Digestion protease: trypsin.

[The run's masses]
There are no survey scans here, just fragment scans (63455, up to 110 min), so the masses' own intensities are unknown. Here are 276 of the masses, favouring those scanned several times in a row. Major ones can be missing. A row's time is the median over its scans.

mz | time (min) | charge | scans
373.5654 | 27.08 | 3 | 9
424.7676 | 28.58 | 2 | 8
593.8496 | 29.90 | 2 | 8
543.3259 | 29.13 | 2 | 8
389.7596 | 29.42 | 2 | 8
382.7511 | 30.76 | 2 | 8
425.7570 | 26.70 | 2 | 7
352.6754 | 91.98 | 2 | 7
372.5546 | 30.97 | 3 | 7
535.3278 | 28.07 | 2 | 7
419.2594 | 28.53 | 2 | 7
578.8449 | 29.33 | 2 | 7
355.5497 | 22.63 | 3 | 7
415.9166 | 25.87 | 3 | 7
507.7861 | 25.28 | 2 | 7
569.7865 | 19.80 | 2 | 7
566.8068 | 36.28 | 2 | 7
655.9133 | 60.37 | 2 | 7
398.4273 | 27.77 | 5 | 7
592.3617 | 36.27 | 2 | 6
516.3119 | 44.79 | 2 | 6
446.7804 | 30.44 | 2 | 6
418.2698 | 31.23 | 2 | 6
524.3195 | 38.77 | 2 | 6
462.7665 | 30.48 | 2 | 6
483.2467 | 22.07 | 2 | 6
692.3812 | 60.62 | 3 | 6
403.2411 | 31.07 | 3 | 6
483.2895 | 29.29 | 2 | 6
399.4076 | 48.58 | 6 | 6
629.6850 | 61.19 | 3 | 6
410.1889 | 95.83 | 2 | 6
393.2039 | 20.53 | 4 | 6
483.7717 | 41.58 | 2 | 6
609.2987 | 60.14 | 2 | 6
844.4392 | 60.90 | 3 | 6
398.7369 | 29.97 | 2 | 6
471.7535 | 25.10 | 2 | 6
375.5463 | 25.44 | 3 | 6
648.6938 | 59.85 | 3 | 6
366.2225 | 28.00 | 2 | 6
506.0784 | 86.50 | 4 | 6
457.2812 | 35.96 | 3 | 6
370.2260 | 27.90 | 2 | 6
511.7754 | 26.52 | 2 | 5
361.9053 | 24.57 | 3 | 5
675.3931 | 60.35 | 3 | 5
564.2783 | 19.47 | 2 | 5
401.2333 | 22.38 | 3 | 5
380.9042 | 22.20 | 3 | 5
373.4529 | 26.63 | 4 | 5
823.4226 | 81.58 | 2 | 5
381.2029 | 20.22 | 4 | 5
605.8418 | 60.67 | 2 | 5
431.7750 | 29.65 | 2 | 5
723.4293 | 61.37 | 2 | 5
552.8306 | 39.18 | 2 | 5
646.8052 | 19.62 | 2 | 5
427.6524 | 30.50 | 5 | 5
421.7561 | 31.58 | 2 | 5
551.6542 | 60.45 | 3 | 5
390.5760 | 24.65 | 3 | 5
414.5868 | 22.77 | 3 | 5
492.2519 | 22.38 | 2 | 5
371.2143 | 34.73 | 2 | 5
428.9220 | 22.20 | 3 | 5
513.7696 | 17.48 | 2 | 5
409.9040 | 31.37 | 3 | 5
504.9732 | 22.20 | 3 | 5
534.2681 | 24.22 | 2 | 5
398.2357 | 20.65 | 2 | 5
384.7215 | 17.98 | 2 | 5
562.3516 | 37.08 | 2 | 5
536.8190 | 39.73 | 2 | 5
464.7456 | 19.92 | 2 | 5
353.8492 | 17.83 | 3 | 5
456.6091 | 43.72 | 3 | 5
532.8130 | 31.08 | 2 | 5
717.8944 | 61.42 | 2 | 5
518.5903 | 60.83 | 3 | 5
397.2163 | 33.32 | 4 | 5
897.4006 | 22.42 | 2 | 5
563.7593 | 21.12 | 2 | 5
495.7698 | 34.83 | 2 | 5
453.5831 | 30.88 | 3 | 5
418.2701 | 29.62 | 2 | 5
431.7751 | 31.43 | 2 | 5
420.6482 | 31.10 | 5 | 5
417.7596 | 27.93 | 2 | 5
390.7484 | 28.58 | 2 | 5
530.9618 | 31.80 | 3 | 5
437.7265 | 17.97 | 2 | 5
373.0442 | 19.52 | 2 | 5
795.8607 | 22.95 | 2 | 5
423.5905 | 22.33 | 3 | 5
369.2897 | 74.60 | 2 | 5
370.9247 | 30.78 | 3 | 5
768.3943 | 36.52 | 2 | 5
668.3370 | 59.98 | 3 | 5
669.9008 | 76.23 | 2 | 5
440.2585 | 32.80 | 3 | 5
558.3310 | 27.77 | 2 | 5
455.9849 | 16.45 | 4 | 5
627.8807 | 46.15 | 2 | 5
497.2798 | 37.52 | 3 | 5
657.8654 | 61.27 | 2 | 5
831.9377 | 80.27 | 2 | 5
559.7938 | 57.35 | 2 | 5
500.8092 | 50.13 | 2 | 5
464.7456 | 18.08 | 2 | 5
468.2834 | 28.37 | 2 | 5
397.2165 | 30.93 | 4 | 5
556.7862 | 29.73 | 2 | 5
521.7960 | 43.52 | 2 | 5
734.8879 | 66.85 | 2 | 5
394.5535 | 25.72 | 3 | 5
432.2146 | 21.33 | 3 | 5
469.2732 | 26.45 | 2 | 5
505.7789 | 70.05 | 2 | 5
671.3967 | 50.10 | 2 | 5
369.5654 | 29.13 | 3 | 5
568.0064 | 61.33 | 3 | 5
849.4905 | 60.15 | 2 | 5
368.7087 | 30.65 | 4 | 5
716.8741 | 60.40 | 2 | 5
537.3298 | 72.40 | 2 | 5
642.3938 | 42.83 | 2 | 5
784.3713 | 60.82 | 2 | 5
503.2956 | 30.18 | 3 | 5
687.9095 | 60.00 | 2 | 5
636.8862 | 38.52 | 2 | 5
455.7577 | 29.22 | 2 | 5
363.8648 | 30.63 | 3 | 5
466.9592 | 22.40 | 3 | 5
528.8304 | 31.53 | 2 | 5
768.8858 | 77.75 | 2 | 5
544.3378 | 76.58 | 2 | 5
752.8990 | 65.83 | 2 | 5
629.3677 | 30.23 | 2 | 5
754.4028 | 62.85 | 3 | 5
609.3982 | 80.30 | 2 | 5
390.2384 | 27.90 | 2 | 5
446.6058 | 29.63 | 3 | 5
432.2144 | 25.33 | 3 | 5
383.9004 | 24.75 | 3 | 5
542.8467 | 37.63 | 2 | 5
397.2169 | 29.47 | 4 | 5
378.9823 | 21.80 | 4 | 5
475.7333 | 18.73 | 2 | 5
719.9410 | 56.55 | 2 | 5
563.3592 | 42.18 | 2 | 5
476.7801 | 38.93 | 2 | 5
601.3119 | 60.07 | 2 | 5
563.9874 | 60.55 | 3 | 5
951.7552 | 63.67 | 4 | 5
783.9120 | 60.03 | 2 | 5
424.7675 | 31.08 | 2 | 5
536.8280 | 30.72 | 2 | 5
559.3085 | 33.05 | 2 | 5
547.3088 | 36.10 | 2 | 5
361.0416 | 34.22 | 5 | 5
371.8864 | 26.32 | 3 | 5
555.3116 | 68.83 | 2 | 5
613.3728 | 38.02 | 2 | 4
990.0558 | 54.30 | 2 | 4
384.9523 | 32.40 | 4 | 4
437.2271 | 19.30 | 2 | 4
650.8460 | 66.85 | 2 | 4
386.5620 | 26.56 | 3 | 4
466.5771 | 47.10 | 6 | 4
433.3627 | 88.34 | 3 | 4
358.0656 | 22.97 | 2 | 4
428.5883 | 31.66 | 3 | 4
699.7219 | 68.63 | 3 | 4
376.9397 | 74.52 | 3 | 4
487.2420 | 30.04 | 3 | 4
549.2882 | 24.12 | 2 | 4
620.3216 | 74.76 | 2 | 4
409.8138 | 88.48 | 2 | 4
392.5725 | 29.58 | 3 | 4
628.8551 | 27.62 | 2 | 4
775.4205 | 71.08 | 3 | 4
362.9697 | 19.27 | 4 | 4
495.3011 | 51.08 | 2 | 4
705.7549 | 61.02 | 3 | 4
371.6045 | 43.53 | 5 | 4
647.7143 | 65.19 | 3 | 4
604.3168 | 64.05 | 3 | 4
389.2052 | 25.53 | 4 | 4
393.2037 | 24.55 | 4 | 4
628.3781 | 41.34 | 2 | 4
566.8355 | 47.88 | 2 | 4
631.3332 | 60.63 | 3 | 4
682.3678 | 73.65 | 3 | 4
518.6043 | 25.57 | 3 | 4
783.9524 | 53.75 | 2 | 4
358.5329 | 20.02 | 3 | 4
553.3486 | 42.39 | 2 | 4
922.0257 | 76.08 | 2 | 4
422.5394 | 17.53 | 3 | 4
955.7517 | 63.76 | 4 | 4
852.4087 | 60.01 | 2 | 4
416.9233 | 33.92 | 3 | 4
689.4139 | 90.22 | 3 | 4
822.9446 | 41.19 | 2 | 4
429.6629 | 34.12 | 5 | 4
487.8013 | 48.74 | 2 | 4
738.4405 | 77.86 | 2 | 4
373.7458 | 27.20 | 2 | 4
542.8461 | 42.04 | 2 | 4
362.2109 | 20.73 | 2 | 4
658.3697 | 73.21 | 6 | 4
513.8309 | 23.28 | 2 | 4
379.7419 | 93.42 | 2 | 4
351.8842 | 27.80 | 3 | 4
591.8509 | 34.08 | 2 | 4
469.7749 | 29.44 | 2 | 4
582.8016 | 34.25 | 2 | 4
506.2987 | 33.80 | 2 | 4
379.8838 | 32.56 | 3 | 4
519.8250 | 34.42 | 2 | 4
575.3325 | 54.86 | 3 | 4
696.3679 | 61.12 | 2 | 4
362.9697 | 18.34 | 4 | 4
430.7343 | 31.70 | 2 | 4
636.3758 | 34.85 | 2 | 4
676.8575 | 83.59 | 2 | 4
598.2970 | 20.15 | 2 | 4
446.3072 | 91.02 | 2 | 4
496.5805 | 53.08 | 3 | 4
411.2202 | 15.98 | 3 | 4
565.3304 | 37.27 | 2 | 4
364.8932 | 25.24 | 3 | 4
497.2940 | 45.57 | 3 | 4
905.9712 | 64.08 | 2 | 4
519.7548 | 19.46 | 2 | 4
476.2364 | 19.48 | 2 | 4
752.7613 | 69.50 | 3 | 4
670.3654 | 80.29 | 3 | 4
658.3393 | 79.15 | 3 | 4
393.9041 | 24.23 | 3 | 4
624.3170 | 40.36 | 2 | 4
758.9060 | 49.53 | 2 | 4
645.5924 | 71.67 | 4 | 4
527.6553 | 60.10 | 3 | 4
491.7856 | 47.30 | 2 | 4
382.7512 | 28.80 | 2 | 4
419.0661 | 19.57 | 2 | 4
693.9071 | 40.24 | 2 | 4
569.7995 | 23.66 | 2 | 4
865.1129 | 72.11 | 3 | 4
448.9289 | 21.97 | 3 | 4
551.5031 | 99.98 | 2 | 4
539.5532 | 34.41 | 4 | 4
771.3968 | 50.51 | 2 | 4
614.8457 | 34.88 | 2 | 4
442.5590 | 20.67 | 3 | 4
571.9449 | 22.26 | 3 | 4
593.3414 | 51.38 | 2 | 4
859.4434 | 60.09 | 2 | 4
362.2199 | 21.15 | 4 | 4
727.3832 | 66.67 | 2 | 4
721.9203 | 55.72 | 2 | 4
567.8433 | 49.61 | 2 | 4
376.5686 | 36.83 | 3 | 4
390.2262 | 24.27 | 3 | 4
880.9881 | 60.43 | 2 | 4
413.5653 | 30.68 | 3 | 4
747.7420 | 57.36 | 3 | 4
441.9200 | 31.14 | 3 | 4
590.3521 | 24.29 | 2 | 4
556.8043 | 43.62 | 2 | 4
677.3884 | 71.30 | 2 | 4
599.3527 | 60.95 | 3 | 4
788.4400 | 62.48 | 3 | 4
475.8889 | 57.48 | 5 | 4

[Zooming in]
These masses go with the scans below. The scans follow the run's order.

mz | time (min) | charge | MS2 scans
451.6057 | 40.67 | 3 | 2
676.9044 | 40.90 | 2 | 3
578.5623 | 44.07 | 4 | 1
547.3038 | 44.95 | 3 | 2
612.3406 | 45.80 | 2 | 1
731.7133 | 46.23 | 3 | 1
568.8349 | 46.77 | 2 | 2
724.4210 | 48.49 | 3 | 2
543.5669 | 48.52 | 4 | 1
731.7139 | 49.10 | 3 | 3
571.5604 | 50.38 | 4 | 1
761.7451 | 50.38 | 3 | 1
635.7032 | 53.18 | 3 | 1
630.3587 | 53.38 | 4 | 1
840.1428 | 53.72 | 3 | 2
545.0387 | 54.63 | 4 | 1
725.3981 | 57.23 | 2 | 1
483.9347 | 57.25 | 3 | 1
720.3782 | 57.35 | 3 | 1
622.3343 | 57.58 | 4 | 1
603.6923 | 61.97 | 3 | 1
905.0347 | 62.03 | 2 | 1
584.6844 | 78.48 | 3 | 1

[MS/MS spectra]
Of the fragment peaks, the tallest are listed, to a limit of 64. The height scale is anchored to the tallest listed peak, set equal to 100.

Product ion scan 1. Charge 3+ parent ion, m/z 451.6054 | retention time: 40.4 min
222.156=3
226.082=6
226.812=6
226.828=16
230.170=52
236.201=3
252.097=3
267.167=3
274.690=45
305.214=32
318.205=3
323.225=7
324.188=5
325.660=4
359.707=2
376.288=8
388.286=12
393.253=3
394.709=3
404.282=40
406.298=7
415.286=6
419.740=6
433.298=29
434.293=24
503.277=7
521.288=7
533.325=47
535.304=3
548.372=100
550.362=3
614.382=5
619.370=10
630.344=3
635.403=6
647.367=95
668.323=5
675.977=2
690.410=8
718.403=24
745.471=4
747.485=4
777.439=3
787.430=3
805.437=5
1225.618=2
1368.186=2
Likeliest peptide: (+304.21)-VENASPK(+304.21)
Confidence in the match: 95%
Peak labels:
m/z 548.372: y(2)
m/z 274.690: y(2)^2+
m/z 635.403: y(3)
m/z 318.205: y(3)^2+
m/z 404.282: b(1)
m/z 533.325: b(2)
m/z 647.367: b(3)
m/z 718.403: b(4)
m/z 805.437: b(5)
m/z 434.293: y(1)-NH3
m/z 630.344: b(3)-NH3
m/z 787.430: b(5)-H2O
m/z 376.288: a(1)
m/z 619.370: a(3)
m/z 690.410: a(4)
m/z 777.439: a(5)
m/z 305.214: whole tag

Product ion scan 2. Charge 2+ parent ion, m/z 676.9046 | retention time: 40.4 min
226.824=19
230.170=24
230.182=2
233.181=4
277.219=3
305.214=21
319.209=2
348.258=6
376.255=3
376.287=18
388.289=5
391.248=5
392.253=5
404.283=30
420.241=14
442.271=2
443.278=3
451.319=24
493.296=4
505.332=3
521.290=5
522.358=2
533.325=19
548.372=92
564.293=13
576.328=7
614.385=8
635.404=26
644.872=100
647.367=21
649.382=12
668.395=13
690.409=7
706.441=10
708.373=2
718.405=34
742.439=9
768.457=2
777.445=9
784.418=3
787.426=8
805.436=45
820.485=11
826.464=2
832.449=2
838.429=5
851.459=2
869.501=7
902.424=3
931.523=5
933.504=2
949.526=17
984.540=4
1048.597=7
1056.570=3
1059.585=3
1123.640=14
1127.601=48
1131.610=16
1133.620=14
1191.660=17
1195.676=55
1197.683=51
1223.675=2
Same neutral mass as scan 1, in a different charge state and at about the same time. Shared peaks include that scan's b(1), b(2), b(3), b(4), b(5), y(2) and y(3).
Likeliest peptide: (+304.21)-VENASPK(+304.21)
Confidence in the match: 99%
Peak labels:
m/z 451.319: y(1)
m/z 548.372: y(2)
m/z 635.404: y(3)
m/z 706.441: y(4)
m/z 820.485: y(5)
m/z 949.526: y(6)
m/z 404.283: b(1)
m/z 533.325: b(2)
m/z 647.367: b(3)
m/z 718.405: b(4)
m/z 805.436: b(5)
m/z 931.523: y(6)-H2O
m/z 787.426: b(5)-H2O
m/z 376.287: a(1)
m/z 505.332: a(2)
m/z 690.409: a(4)
m/z 777.445: a(5)
m/z 668.395: parent-NH3^2+
m/z 305.214: whole tag

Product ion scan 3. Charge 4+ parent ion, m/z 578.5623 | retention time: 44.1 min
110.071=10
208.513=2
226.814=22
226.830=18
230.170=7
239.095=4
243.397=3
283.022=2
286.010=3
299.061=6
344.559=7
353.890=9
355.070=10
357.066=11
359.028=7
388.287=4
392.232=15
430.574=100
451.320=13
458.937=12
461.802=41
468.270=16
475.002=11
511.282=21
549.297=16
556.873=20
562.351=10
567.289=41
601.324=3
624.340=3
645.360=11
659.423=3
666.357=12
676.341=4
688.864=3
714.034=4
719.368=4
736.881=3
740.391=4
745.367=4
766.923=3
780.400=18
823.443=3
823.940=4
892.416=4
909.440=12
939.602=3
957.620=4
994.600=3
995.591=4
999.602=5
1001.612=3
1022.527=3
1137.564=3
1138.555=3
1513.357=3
Likeliest peptide: (+304.21)-AGGK(+304.21)HN(+0.98)DLENVGYTAR
Confidence in the match: 95%
Peak labels:
m/z 567.289: y(5)
m/z 666.357: y(6)
m/z 780.400: y(7)
m/z 909.440: y(8)
m/z 1022.527: y(9)
m/z 461.802: b(4)^2+
m/z 353.890: b(5)^3+
m/z 392.232: b(6)^3+
m/z 645.360: b(7)^2+
m/z 430.574: b(7)^3+
m/z 468.270: b(8)^3+
m/z 511.282: b(9)^3+
m/z 823.443: b(10)^2+
m/z 549.297: b(10)^3+
m/z 601.324: b(12)^3+
m/z 892.416: y(8)-NH3
m/z 110.071: immonium H
m/z 823.940: b(10)^2+ isotope

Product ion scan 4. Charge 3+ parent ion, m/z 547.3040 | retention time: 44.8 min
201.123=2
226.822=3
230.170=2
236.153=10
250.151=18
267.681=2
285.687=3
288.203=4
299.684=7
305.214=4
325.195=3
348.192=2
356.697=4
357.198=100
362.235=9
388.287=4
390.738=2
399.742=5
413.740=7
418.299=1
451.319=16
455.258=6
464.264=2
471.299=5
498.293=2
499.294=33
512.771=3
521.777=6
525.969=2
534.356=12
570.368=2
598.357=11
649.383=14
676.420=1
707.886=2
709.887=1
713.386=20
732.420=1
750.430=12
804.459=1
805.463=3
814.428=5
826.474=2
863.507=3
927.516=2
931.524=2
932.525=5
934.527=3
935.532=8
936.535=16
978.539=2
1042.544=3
Likeliest peptide: (+304.21)-GHVDLTDM(+15.99)K(+304.21)
Confidence in the match: 99%
Peak labels:
m/z 451.319: y(1)
m/z 814.428: y(4)
m/z 362.235: b(1)
m/z 499.294: b(2)
m/z 250.151: b(2)^2+
m/z 598.357: b(3)
m/z 299.684: b(3)^2+
m/z 713.386: b(4)
m/z 357.198: b(4)^2+
m/z 826.474: b(5)
m/z 413.740: b(5)^2+
m/z 927.516: b(6)
m/z 464.264: b(6)^2+
m/z 1042.544: b(7)
m/z 521.777: b(7)^2+
m/z 534.356: y(2)-CH4SO
m/z 649.383: y(3)-CH4SO
m/z 750.430: y(4)-CH4SO
m/z 978.539: y(6)-CH4SO
m/z 348.192: b(4)-H2O^2+
m/z 455.258: b(6)-H2O^2+
m/z 512.771: b(7)-H2O^2+
m/z 471.299: a(2)
m/z 570.368: a(3)
m/z 525.969: parent-CH4SO^3+
m/z 305.214: whole tag

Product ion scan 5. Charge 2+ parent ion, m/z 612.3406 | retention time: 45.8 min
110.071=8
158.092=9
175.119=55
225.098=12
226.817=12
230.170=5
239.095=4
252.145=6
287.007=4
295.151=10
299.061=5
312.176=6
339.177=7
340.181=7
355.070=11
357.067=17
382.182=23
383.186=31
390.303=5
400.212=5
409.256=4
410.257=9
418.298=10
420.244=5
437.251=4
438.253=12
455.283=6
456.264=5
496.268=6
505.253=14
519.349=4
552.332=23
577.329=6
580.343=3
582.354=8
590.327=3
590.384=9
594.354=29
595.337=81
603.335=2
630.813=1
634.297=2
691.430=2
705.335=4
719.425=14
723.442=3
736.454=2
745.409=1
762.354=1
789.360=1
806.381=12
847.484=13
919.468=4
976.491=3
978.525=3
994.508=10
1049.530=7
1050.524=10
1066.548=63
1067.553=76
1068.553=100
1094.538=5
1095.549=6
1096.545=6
Likeliest peptide: (+304.21)-ITAEQMAR
Confidence in the match: 99%
Peak labels:
m/z 175.119: y(1)
m/z 505.253: y(4)
m/z 634.297: y(5)
m/z 705.335: y(6)
m/z 806.381: y(7)
m/z 418.298: b(1)
m/z 519.349: b(2)
m/z 590.384: b(3)
m/z 719.425: b(4)
m/z 847.484: b(5)
m/z 978.525: b(6)
m/z 158.092: y(1)-NH3
m/z 789.360: y(7)-NH3
m/z 390.303: a(1)
m/z 691.430: a(4)
m/z 603.335: parent-H2O^2+

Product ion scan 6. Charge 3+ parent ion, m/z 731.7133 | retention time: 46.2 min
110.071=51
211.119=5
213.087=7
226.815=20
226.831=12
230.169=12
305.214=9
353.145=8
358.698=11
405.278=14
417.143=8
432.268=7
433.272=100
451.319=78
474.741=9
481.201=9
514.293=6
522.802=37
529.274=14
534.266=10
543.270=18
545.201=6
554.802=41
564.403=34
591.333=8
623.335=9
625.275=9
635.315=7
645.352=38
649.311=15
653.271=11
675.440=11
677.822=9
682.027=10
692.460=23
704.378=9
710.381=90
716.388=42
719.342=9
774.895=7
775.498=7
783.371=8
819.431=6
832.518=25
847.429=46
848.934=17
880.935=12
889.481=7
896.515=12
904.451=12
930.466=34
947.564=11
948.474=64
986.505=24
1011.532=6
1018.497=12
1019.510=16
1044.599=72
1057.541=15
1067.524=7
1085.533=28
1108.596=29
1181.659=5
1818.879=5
Likeliest peptide: (+304.21)-QPDAMTHPDGM(+15.99)QIK(+304.21)
Confidence in the match: 99%
Peak labels:
m/z 451.319: y(1)
m/z 564.403: y(2)
m/z 692.460: y(3)
m/z 896.515: y(5)
m/z 1108.596: y(7)
m/z 554.802: y(7)^2+
m/z 623.335: y(8)^2+
m/z 774.895: y(11)^2+
m/z 880.935: y(13)^2+
m/z 433.272: b(1)
m/z 645.352: b(3)
m/z 716.388: b(4)
m/z 847.429: b(5)
m/z 948.474: b(6)
m/z 1085.533: b(7)
m/z 543.270: b(7)^2+
m/z 649.311: b(9)^2+
m/z 677.822: b(10)^2+
m/z 675.440: y(3)-NH3
m/z 775.498: y(4)-CH4SO
m/z 832.518: y(5)-CH4SO
m/z 1044.599: y(7)-CH4SO
m/z 522.802: y(7)-CH4SO^2+
m/z 1181.659: y(8)-CH4SO
m/z 591.333: y(8)-CH4SO^2+
m/z 848.934: y(13)-CH4SO^2+
m/z 930.466: b(6)-H2O
m/z 1067.524: b(7)-H2O
m/z 534.266: b(7)-H2O^2+
m/z 405.278: a(1)
m/z 819.431: a(5)
m/z 1057.541: a(7)
m/z 710.381: parent-CH4SO^3+
m/z 213.087: int. PD
m/z 417.143: int. PDGM(+15.99)
m/z 545.201: int. PDGM(+15.99)Q
m/z 653.271: int. PDAMTH
m/z 110.071: immonium H
m/z 305.214: whole tag

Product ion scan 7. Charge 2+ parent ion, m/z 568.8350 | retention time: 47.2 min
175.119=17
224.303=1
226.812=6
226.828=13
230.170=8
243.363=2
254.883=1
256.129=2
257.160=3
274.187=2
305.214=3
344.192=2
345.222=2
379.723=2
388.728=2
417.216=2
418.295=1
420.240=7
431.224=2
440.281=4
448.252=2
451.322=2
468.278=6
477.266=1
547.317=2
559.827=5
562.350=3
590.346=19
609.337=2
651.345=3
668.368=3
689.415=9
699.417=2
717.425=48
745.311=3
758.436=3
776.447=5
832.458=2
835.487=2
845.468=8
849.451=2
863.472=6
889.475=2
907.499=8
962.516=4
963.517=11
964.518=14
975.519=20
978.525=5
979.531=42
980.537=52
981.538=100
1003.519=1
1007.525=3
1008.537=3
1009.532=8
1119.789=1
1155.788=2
Likeliest peptide: (+304.21)-N(+0.98)GLVSSVR
Confidence in the match: 99%
Peak labels:
m/z 175.119: y(1)
m/z 274.187: y(2)
m/z 448.252: y(4)
m/z 547.317: y(5)
m/z 717.425: y(7)
m/z 420.240: b(1)
m/z 477.266: b(2)
m/z 590.346: b(3)
m/z 689.415: b(4)
m/z 776.447: b(5)
m/z 863.472: b(6)
m/z 257.160: y(2)-NH3
m/z 344.192: y(3)-NH3
m/z 431.224: y(4)-NH3
m/z 699.417: y(7)-H2O
m/z 758.436: b(5)-H2O
m/z 845.468: b(6)-H2O
m/z 562.350: a(3)
m/z 835.487: a(6)
m/z 559.827: parent-H2O^2+
m/z 305.214: whole tag

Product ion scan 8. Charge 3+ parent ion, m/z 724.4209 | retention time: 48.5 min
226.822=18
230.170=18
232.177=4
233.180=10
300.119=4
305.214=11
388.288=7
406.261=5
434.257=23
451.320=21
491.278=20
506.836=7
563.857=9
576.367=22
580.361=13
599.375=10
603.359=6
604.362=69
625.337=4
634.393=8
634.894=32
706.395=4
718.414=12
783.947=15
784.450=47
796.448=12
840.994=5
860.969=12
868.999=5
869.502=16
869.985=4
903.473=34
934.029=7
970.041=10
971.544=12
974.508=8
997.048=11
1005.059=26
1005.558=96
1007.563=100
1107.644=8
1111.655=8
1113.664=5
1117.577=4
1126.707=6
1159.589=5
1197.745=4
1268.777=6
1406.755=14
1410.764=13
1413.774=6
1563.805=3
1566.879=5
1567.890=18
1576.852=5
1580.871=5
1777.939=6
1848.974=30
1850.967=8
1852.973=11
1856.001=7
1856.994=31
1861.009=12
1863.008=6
Likeliest peptide: (+304.21)-EGLPSDAANK(+304.21)EK(+304.21)
Confidence in the match: 99%
Peak labels:
m/z 451.320: y(1)
m/z 580.361: y(2)
m/z 506.836: y(3)^2+
m/z 1126.707: y(4)
m/z 563.857: y(4)^2+
m/z 1197.745: y(5)
m/z 599.375: y(5)^2+
m/z 1268.777: y(6)
m/z 634.894: y(6)^2+
m/z 1567.890: y(9)
m/z 784.450: y(9)^2+
m/z 840.994: y(10)^2+
m/z 869.502: y(11)^2+
m/z 434.257: b(1)
m/z 491.278: b(2)
m/z 604.362: b(3)
m/z 903.473: b(6)
m/z 974.508: b(7)
m/z 1159.589: b(9)
m/z 796.448: b(10)^2+
m/z 860.969: b(11)^2+
m/z 406.261: a(1)
m/z 576.367: a(3)
m/z 718.414: parent-H2O^3+
m/z 300.119: int. PSD
m/z 305.214: whole tag

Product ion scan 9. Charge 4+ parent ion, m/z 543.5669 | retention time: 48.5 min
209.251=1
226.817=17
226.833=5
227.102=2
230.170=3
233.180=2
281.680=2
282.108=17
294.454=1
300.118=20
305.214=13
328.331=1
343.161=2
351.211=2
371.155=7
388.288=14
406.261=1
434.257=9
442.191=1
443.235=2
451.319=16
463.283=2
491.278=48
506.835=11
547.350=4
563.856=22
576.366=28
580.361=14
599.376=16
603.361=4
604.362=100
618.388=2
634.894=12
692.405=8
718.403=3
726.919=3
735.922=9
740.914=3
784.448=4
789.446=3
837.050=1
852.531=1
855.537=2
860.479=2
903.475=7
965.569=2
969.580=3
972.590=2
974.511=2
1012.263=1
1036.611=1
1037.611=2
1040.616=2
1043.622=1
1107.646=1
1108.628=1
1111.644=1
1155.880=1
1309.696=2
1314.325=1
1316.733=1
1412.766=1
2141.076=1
The same neutral mass as scan 8, in a different charge state and at about the same time. The peaks in common include that scan's b(7), y(1), y(2), y(3)^2+, y(4)^2+, y(5)^2+, y(6)^2+ and y(9)^2+.
Likeliest peptide: (+304.21)-EGLPSDAANK(+304.21)EK(+304.21)
Confidence in the match: 99%
Peak labels:
m/z 451.319: y(1)
m/z 580.361: y(2)
m/z 506.835: y(3)^2+
m/z 563.856: y(4)^2+
m/z 599.376: y(5)^2+
m/z 634.894: y(6)^2+
m/z 692.405: y(7)^2+
m/z 735.922: y(8)^2+
m/z 784.448: y(9)^2+
m/z 434.257: b(1)
m/z 491.278: b(2)
m/z 604.362: b(3)
m/z 903.475: b(6)
m/z 974.511: b(7)
m/z 281.680: y(2)-H2O^2+
m/z 726.919: y(8)-H2O^2+
m/z 406.261: a(1)
m/z 463.283: a(2)
m/z 576.366: a(3)
m/z 282.108: int. PSD-H2O
m/z 300.118: int. PSD
m/z 371.155: int. PSDA
m/z 442.191: int. PSDAA
m/z 547.350: int. NK(+304.21)
m/z 618.388: int. ANK(+304.21)
m/z 305.214: whole tag

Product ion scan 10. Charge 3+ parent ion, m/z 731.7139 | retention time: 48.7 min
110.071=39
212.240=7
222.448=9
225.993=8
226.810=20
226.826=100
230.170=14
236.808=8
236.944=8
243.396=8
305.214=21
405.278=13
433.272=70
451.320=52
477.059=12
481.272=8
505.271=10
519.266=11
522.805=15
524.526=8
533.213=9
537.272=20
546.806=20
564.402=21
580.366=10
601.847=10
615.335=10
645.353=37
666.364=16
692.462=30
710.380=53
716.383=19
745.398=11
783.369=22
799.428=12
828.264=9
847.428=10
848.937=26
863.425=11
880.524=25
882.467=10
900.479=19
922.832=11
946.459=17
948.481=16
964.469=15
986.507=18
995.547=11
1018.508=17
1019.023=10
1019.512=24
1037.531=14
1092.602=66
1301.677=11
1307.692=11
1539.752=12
The same precursor as scan 6, but 2 min later. A modification may sit on another residue here, which would move the fragments between the two sites. Recurring here: that scan's b(1), b(3), b(4), y(1), y(2) and y(3).
Likeliest peptide: (+304.21)-QPDAM(+15.99)THPDGMQIK(+304.21)
Confidence in the match: 99%
Peak labels:
m/z 451.320: y(1)
m/z 564.402: y(2)
m/z 692.462: y(3)
m/z 880.524: y(5)
m/z 995.547: y(6)
m/z 1092.602: y(7)
m/z 546.806: y(7)^2+
m/z 615.335: y(8)^2+
m/z 433.272: b(1)
m/z 645.353: b(3)
m/z 716.383: b(4)
m/z 863.425: b(5)
m/z 964.469: b(6)
m/z 799.428: b(5)-CH4SO
m/z 900.479: b(6)-CH4SO
m/z 946.459: b(6)-H2O
m/z 1037.531: b(7)-CH4SO
m/z 405.278: a(1)
m/z 710.380: parent-CH4SO^3+
m/z 110.071: immonium H
m/z 305.214: whole tag

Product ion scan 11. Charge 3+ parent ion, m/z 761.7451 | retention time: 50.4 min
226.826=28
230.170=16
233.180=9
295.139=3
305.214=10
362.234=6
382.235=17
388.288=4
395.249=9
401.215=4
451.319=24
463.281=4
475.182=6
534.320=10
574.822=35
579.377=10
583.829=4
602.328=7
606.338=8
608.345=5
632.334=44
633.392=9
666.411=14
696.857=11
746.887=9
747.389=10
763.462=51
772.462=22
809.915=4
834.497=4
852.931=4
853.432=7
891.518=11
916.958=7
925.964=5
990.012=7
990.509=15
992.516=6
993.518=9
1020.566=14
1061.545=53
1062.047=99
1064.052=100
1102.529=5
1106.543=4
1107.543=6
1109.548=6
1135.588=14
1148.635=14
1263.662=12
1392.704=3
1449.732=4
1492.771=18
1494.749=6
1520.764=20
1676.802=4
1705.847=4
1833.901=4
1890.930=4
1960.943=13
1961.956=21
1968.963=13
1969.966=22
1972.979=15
Likeliest peptide: (+304.21)-GTAVRPFDDEGAPSQK(+304.21)
Confidence in the match: 99%
Peak labels:
m/z 451.319: y(1)
m/z 579.377: y(2)
m/z 666.411: y(3)
m/z 763.462: y(4)
m/z 382.235: y(4)^2+
m/z 834.497: y(5)
m/z 891.518: y(6)
m/z 1020.566: y(7)
m/z 1135.588: y(8)
m/z 1494.749: y(11)
m/z 362.234: b(1)
m/z 463.281: b(2)
m/z 534.320: b(3)
m/z 633.392: b(4)
m/z 395.249: b(5)^2+
m/z 1148.635: b(8)
m/z 574.822: b(8)^2+
m/z 1263.662: b(9)
m/z 632.334: b(9)^2+
m/z 1392.704: b(10)
m/z 696.857: b(10)^2+
m/z 1449.732: b(11)
m/z 1520.764: b(12)
m/z 852.931: b(14)^2+
m/z 916.958: b(15)^2+
m/z 772.462: b(5)-NH3
m/z 1492.771: a(12)
m/z 475.182: int. PFDD
m/z 305.214: whole tag
m/z 853.432: b(14)^2+ isotope

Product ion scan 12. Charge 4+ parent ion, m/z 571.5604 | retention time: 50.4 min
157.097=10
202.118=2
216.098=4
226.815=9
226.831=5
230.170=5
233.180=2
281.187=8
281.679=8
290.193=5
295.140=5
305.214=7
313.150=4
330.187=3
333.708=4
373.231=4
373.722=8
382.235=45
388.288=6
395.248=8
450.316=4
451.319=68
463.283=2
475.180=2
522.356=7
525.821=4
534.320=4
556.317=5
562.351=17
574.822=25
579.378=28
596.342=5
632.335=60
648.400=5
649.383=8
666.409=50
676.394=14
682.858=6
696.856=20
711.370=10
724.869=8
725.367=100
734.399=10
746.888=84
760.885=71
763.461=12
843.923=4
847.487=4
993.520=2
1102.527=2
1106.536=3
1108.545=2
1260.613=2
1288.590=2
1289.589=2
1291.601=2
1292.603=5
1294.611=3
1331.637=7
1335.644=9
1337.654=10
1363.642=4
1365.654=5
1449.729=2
Same neutral mass as scan 11, in a different charge state and at about the same time. The peaks in common include scan 11's b(9)^2+, b(10)^2+, b(11), y(1), y(2), y(3), y(4) and y(4)^2+.
Likeliest peptide: (+304.21)-GTAVRPFDDEGAPSQK(+304.21)
Confidence in the match: 99%
Peak labels:
m/z 451.319: y(1)
m/z 579.378: y(2)
m/z 290.193: y(2)^2+
m/z 666.409: y(3)
m/z 333.708: y(3)^2+
m/z 763.461: y(4)
m/z 382.235: y(4)^2+
m/z 463.283: b(2)
m/z 534.320: b(3)
m/z 395.248: b(5)^2+
m/z 574.822: b(8)^2+
m/z 632.335: b(9)^2+
m/z 696.856: b(10)^2+
m/z 1449.729: b(11)
m/z 725.367: b(11)^2+
m/z 760.885: b(12)^2+
m/z 562.351: y(2)-NH3
m/z 281.679: y(2)-NH3^2+
m/z 648.400: y(3)-H2O
m/z 649.383: y(3)-NH3
m/z 373.231: y(4)-H2O^2+
m/z 373.722: y(4)-NH3^2+
m/z 843.923: b(14)-H2O^2+
m/z 216.098: int. SQ
m/z 295.140: int. PSQ-H2O
m/z 313.150: int. PSQ
m/z 475.180: int. PFDD
m/z 305.214: whole tag

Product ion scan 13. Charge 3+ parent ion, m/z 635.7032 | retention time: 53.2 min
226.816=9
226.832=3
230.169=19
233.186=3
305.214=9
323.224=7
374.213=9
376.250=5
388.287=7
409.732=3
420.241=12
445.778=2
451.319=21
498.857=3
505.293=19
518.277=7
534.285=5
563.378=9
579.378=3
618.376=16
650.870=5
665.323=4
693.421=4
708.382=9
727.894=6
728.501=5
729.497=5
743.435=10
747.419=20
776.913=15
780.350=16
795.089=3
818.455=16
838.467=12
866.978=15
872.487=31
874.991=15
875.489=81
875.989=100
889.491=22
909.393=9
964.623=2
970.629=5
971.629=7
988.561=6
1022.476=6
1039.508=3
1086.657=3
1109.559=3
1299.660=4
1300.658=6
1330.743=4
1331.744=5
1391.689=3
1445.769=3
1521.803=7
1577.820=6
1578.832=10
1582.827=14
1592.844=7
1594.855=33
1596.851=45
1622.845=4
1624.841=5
Likeliest peptide: (+304.21)-DNMDELK(+304.21)K(+304.21)
Confidence in the match: 90%
Peak labels:
m/z 451.319: y(1)
m/z 498.857: y(3)^2+
m/z 563.378: y(4)^2+
m/z 743.435: y(7)^2+
m/z 420.241: b(1)
m/z 534.285: b(2)
m/z 665.323: b(3)
m/z 780.350: b(4)
m/z 909.393: b(5)
m/z 1022.476: b(6)
m/z 727.894: b(7)^2+
m/z 305.214: whole tag

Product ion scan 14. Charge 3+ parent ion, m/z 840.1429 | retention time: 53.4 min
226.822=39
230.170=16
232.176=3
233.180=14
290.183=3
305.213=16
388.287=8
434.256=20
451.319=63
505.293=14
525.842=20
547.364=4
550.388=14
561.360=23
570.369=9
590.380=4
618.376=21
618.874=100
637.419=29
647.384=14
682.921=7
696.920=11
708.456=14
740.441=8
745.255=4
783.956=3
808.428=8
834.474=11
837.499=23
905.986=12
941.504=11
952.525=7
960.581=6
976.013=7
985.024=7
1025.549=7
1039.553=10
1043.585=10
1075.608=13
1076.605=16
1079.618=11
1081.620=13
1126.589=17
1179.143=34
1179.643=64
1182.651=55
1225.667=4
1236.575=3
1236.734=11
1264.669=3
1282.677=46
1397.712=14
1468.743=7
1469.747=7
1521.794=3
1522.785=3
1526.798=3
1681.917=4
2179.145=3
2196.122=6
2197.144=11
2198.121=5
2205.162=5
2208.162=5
Likeliest peptide: (+304.21)-EALK(+304.21)AN(+0.98)GVSSDEASVK(+304.21)
Confidence in the match: 99%
Peak labels:
m/z 451.319: y(1)
m/z 550.388: y(2)
m/z 637.419: y(3)
m/z 708.456: y(4)
m/z 837.499: y(5)
m/z 952.525: y(6)
m/z 1039.553: y(7)
m/z 1126.589: y(8)
m/z 1225.667: y(9)
m/z 1282.677: y(10)
m/z 1397.712: y(11)
m/z 1468.743: y(12)
m/z 434.256: b(1)
m/z 505.293: b(2)
m/z 618.376: b(3)
m/z 525.842: b(4)^2+
m/z 561.360: b(5)^2+
m/z 1236.734: b(6)
m/z 618.874: b(6)^2+
m/z 647.384: b(7)^2+
m/z 696.920: b(8)^2+
m/z 740.441: b(9)^2+
m/z 783.956: b(10)^2+
m/z 1681.917: b(11)
m/z 905.986: b(12)^2+
m/z 941.504: b(13)^2+
m/z 985.024: b(14)^2+
m/z 1264.669: y(10)-H2O
m/z 976.013: b(14)-H2O^2+
m/z 1025.549: b(15)-H2O^2+
m/z 590.380: a(3)
m/z 834.474: parent-NH3^3+
m/z 305.213: whole tag
m/z 1469.747: y(12) isotope

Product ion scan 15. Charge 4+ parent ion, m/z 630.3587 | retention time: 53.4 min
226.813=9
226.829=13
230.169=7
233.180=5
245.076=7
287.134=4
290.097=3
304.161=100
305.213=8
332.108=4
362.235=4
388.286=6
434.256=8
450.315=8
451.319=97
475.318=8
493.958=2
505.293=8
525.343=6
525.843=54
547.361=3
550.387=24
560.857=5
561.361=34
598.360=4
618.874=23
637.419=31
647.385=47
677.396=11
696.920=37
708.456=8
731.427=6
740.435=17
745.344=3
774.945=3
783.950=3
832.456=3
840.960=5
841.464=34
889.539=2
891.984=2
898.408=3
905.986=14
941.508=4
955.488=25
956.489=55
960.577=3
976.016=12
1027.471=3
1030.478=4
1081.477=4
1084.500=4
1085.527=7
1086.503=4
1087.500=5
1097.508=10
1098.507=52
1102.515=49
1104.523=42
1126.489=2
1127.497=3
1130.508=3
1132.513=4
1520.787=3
Same neutral mass as scan 14, at another charge and at about the same time. The peaks in common include scan 14's b(9)^2+, b(10)^2+, b(12)^2+, b(13)^2+, y(1), y(2), y(3) and y(4).
Likeliest peptide: (+304.21)-EALK(+304.21)AN(+0.98)GVSSDEASVK(+304.21)
Confidence in the match: 99%
Peak labels:
m/z 451.319: y(1)
m/z 550.387: y(2)
m/z 637.419: y(3)
m/z 708.456: y(4)
m/z 434.256: b(1)
m/z 505.293: b(2)
m/z 525.843: b(4)^2+
m/z 561.361: b(5)^2+
m/z 618.874: b(6)^2+
m/z 647.385: b(7)^2+
m/z 696.920: b(8)^2+
m/z 740.435: b(9)^2+
m/z 783.950: b(10)^2+
m/z 841.464: b(11)^2+
m/z 905.986: b(12)^2+
m/z 941.508: b(13)^2+
m/z 731.427: b(9)-H2O^2+
m/z 774.945: b(10)-H2O^2+
m/z 832.456: b(11)-H2O^2+
m/z 976.016: b(14)-H2O^2+
m/z 245.076: int. DE
m/z 290.097: int. SSD
m/z 332.108: int. SDE
m/z 305.213: whole tag

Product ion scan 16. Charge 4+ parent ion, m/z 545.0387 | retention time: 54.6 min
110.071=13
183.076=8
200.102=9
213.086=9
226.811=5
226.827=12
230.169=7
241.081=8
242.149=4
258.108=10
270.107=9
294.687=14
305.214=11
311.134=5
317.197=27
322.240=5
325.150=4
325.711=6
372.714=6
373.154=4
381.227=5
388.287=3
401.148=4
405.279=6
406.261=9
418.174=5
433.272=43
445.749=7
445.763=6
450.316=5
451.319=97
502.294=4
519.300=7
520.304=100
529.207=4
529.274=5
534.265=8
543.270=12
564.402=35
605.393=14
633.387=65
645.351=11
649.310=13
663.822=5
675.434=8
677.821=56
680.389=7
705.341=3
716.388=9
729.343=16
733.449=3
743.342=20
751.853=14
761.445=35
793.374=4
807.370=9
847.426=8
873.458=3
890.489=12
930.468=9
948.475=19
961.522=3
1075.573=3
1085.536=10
Compared with scan 6, the neutral mass is about 15.99 Da lighter. Shared peaks include that scan's b(5), b(6), b(7), b(7)^2+, b(9)^2+, b(10)^2+, y(1) and y(2).
Likeliest peptide: (+304.21)-QPDAMTHPDGMQIK(+304.21)
Confidence in the match: 99%
Peak labels:
m/z 451.319: y(1)
m/z 564.402: y(2)
m/z 433.272: b(1)
m/z 645.351: b(3)
m/z 716.388: b(4)
m/z 847.426: b(5)
m/z 948.475: b(6)
m/z 1085.536: b(7)
m/z 543.270: b(7)^2+
m/z 649.310: b(9)^2+
m/z 677.821: b(10)^2+
m/z 743.342: b(11)^2+
m/z 807.370: b(12)^2+
m/z 675.434: y(3)-NH3
m/z 1075.573: y(7)-NH3
m/z 930.468: b(6)-H2O
m/z 534.265: b(7)-H2O^2+
m/z 405.279: a(1)
m/z 213.086: int. PD
m/z 242.149: int. QI
m/z 270.107: int. PDG
m/z 401.148: int. PDGM
m/z 529.207: int. PDGMQ
m/z 110.071: immonium H
m/z 305.214: whole tag

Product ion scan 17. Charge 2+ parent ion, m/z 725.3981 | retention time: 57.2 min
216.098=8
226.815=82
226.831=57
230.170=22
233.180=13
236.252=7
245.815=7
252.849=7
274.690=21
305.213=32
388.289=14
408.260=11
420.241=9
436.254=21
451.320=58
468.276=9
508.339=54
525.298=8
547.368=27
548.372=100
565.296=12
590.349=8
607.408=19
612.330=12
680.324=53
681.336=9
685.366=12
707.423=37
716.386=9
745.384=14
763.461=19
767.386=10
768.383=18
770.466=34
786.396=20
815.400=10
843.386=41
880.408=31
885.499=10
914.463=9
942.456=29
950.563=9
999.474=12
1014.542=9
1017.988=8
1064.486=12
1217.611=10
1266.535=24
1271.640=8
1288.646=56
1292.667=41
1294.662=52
Likeliest peptide: (+304.21)-MEDYVGK(+304.21)
Confidence in the match: 99%
Peak labels:
m/z 451.320: y(1)
m/z 508.339: y(2)
m/z 607.408: y(3)
m/z 770.466: y(4)
m/z 885.499: y(5)
m/z 1014.542: y(6)
m/z 436.254: b(1)
m/z 565.296: b(2)
m/z 680.324: b(3)
m/z 843.386: b(4)
m/z 942.456: b(5)
m/z 999.474: b(6)
m/z 408.260: a(1)
m/z 914.463: a(5)
m/z 716.386: parent-H2O^2+
m/z 305.213: whole tag
Apparently also in the isolation window: (+304.21)-YGSSSYDSDFGGTPK(+304.21) (3+, m/z 726.03): b(2) 525.298, y(2) 548.372, b(3) 612.330, y(5) 763.461, b(5) 786.396, b(7) 1064.486, b(9) 1266.535

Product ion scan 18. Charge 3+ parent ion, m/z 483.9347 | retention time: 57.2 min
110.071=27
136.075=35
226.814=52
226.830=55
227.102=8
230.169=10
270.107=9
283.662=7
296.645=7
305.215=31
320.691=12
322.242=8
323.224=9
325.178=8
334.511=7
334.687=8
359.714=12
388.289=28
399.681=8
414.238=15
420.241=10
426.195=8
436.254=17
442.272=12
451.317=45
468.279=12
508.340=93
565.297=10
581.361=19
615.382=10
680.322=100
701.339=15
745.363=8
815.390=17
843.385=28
The same neutral mass as scan 17, in a different charge state and at about the same time. Shared peaks include scan 17's b(1), b(2), b(3), b(4), y(1) and y(2).
Likeliest peptide: (+304.21)-MEDYVGK(+304.21)
Confidence in the match: 98%
Peak labels:
m/z 451.317: y(1)
m/z 508.340: y(2)
m/z 436.254: b(1)
m/z 565.297: b(2)
m/z 680.322: b(3)
m/z 843.385: b(4)
m/z 815.390: a(4)
m/z 136.075: immonium Y
m/z 305.215: whole tag

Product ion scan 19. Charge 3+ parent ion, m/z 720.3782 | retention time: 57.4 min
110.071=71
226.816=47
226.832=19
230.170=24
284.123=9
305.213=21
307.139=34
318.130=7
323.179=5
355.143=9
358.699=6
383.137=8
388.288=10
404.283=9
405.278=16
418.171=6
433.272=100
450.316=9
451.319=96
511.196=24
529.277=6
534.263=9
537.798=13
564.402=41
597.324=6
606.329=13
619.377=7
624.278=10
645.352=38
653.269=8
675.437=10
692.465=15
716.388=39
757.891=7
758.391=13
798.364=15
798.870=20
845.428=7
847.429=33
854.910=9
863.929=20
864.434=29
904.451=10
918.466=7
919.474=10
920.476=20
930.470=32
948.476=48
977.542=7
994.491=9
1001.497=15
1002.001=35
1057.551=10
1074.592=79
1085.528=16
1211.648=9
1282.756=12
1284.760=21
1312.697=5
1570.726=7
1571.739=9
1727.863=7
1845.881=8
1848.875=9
Against scan 16, the neutral mass is about 18.01 Da lighter. Shared peaks include that scan's b(1), b(3), b(4), b(5), b(6), b(7), y(1) and y(2). Shifted by that mass, divided by the ion's charge: scan 16's b(12)^2+ to 798.364.
Likeliest peptide: (+304.21)-QPDAMTHPD(-18.01)GMQIK(+304.21)
Confidence in the match: 85%
Alternative assignments: something else - 15%
Peak labels:
m/z 451.319: y(1)
m/z 564.402: y(2)
m/z 692.465: y(3)
m/z 977.542: y(6)
m/z 1074.592: y(7)
m/z 537.798: y(7)^2+
m/z 1211.648: y(8)
m/z 606.329: y(8)^2+
m/z 1312.697: y(9)
m/z 757.891: y(11)^2+
m/z 863.929: y(13)^2+
m/z 433.272: b(1)
m/z 645.352: b(3)
m/z 716.388: b(4)
m/z 847.429: b(5)
m/z 948.476: b(6)
m/z 1085.528: b(7)
m/z 798.364: b(12)^2+
m/z 854.910: b(13)^2+
m/z 675.437: y(3)-NH3
m/z 597.324: y(8)-H2O^2+
m/z 930.470: b(6)-H2O
m/z 534.263: b(7)-H2O^2+
m/z 405.278: a(1)
m/z 920.476: a(6)
m/z 284.123: int. PDA
m/z 383.137: int. PD(-18.01)GM
m/z 511.196: int. PD(-18.01)GMQ
m/z 624.278: int. PD(-18.01)GMQI
m/z 653.269: int. PDAMTH
m/z 110.071: immonium H
m/z 305.213: whole tag
m/z 798.870: b(12)^2+ isotope
m/z 864.434: y(13)^2+ isotope

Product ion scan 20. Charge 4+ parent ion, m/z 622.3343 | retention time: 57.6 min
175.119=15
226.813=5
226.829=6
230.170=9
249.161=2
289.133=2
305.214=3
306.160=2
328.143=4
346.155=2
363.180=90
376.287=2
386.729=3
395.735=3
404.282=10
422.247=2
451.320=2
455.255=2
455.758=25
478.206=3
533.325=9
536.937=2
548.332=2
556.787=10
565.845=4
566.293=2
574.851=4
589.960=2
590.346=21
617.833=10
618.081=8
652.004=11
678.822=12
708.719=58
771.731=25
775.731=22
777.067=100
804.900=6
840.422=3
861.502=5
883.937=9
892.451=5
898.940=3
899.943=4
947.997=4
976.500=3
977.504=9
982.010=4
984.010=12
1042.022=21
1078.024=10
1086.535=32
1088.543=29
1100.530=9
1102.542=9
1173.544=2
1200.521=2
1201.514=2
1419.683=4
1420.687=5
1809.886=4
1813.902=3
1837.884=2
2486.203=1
Likeliest peptide: (+304.21)-VEGISALRDESDK(+304.21)DGMR
Confidence in the match: 99%
Peak labels:
m/z 175.119: y(1)
m/z 306.160: y(2)
m/z 363.180: y(3)
m/z 478.206: y(4)
m/z 455.758: y(5)^2+
m/z 556.787: y(7)^2+
m/z 678.822: y(9)^2+
m/z 566.293: y(12)^3+
m/z 892.451: y(13)^2+
m/z 977.504: y(15)^2+
m/z 652.004: y(15)^3+
m/z 1042.022: y(16)^2+
m/z 404.282: b(1)
m/z 533.325: b(2)
m/z 590.346: b(3)
m/z 861.502: b(6)
m/z 565.845: b(8)^2+
m/z 708.719: b(14)^3+
m/z 289.133: y(2)-NH3
m/z 346.155: y(3)-NH3
m/z 804.900: y(11)-NH3^2+
m/z 840.422: y(12)-NH3^2+
m/z 883.937: y(13)-NH3^2+
m/z 376.287: a(1)
m/z 617.833: parent-H2O^4+
m/z 618.081: parent-NH3^4+
m/z 548.332: int. DK(+304.21)
m/z 305.214: whole tag

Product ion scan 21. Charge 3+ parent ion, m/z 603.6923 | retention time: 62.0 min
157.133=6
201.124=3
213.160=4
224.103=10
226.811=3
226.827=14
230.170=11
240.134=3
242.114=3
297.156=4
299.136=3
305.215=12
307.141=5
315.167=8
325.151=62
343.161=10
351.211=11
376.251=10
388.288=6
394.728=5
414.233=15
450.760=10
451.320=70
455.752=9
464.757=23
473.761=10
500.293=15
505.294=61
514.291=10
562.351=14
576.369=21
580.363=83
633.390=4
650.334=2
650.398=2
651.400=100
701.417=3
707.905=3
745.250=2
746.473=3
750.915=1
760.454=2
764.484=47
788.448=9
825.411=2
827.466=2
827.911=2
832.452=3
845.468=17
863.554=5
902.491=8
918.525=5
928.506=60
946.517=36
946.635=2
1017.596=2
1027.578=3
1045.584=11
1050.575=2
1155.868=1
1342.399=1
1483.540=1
Likeliest peptide: (+304.21)-AEVPSGTVLAEK(+304.21)
Confidence in the match: 99%
Peak labels:
m/z 451.320: y(1)
m/z 580.363: y(2)
m/z 651.400: y(3)
m/z 764.484: y(4)
m/z 863.554: y(5)
m/z 376.251: b(1)
m/z 505.294: b(2)
m/z 701.417: b(4)
m/z 788.448: b(5)
m/z 845.468: b(6)
m/z 946.517: b(7)
m/z 1045.584: b(8)
m/z 562.351: y(2)-H2O
m/z 633.390: y(3)-H2O
m/z 746.473: y(4)-H2O
m/z 827.466: b(6)-H2O
m/z 928.506: b(7)-H2O
m/z 1027.578: b(8)-H2O
m/z 576.369: a(3)
m/z 760.454: a(5)
m/z 918.525: a(7)
m/z 1017.596: a(8)
m/z 201.124: int. TV
m/z 213.160: int. VL
m/z 224.103: int. PSG-H2O
m/z 242.114: int. PSG
m/z 343.161: int. PSGT
m/z 305.215: whole tag

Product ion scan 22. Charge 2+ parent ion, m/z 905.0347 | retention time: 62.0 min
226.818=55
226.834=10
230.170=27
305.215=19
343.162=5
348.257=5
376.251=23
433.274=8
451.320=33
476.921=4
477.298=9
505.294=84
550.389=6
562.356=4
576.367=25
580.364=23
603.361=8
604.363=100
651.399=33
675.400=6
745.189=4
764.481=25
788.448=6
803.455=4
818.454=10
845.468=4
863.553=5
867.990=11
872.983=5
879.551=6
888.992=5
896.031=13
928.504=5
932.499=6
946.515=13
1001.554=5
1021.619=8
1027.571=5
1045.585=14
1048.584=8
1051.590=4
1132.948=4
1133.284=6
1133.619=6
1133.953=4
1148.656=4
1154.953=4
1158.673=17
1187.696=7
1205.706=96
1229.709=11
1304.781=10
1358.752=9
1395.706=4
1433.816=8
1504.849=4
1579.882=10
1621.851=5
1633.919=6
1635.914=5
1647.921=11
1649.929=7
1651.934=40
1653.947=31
Same neutral mass as scan 21, in a different charge state and at about the same time. Recurring here: scan 21's b(6), b(7), b(8), y(1), y(2), y(3), y(4) and y(5).
Likeliest peptide: (+304.21)-AEVPSGTVLAEK(+304.21)
Confidence in the match: 99%
Peak labels:
m/z 451.320: y(1)
m/z 580.364: y(2)
m/z 651.399: y(3)
m/z 764.481: y(4)
m/z 863.553: y(5)
m/z 1021.619: y(7)
m/z 1205.706: y(9)
m/z 603.361: y(9)^2+
m/z 1304.781: y(10)
m/z 1433.816: y(11)
m/z 376.251: b(1)
m/z 505.294: b(2)
m/z 604.363: b(3)
m/z 788.448: b(5)
m/z 845.468: b(6)
m/z 946.515: b(7)
m/z 1045.585: b(8)
m/z 1158.673: b(9)
m/z 1229.709: b(10)
m/z 1358.752: b(11)
m/z 562.356: y(2)-H2O
m/z 1187.696: y(9)-H2O
m/z 928.504: b(7)-H2O
m/z 1027.571: b(8)-H2O
m/z 348.257: a(1)
m/z 477.298: a(2)
m/z 576.367: a(3)
m/z 896.031: parent-H2O^2+
m/z 343.162: int. PSGT
m/z 305.215: whole tag

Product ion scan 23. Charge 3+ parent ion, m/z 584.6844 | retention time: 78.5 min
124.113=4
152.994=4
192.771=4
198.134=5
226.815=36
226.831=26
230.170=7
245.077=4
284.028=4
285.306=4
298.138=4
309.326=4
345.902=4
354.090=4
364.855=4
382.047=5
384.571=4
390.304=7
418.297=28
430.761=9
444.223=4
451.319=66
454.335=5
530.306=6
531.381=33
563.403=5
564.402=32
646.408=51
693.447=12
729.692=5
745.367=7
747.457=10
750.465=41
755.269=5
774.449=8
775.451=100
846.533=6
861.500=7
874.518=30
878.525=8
Likeliest peptide: (+304.21)-LIDEVQGELK(+304.21)
Confidence in the match: 99%
Peak labels:
m/z 451.319: y(1)
m/z 564.402: y(2)
m/z 693.447: y(3)
m/z 750.465: y(4)
m/z 878.525: y(5)
m/z 418.297: b(1)
m/z 531.381: b(2)
m/z 646.408: b(3)
m/z 775.451: b(4)
m/z 874.518: b(5)
m/z 861.500: y(5)-NH3
m/z 430.761: y(5)-H2O^2+
m/z 390.304: a(1)
m/z 747.457: a(4)
m/z 245.077: int. DE

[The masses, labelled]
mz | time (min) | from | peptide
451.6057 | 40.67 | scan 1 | (+304.21)-VENASPK(+304.21)
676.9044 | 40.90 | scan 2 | (+304.21)-VENASPK(+304.21)
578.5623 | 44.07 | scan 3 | (+304.21)-AGGK(+304.21)HN(+0.98)DLENVGYTAR
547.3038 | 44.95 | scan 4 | (+304.21)-GHVDLTDM(+15.99)K(+304.21)
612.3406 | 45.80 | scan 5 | (+304.21)-ITAEQMAR
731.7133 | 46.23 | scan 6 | (+304.21)-QPDAMTHPDGM(+15.99)QIK(+304.21)
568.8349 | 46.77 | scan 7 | (+304.21)-N(+0.98)GLVSSVR
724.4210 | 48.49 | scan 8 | (+304.21)-EGLPSDAANK(+304.21)EK(+304.21)
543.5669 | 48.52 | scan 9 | (+304.21)-EGLPSDAANK(+304.21)EK(+304.21)
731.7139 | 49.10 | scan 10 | (+304.21)-QPDAM(+15.99)THPDGMQIK(+304.21)
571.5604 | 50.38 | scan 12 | (+304.21)-GTAVRPFDDEGAPSQK(+304.21)
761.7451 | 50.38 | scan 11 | (+304.21)-GTAVRPFDDEGAPSQK(+304.21)
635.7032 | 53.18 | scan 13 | (+304.21)-DNMDELK(+304.21)K(+304.21)
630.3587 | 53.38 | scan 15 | (+304.21)-EALK(+304.21)AN(+0.98)GVSSDEASVK(+304.21)
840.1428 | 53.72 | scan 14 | (+304.21)-EALK(+304.21)AN(+0.98)GVSSDEASVK(+304.21)
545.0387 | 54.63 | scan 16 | (+304.21)-QPDAMTHPDGMQIK(+304.21)
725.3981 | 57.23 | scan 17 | (+304.21)-MEDYVGK(+304.21)
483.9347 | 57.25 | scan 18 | (+304.21)-MEDYVGK(+304.21)
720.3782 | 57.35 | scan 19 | (+304.21)-QPDAMTHPD(-18.01)GMQIK(+304.21)
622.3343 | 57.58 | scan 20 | (+304.21)-VEGISALRDESDK(+304.21)DGMR
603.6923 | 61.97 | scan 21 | (+304.21)-AEVPSGTVLAEK(+304.21)
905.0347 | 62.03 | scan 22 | (+304.21)-AEVPSGTVLAEK(+304.21)
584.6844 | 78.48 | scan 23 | (+304.21)-LIDEVQGELK(+304.21)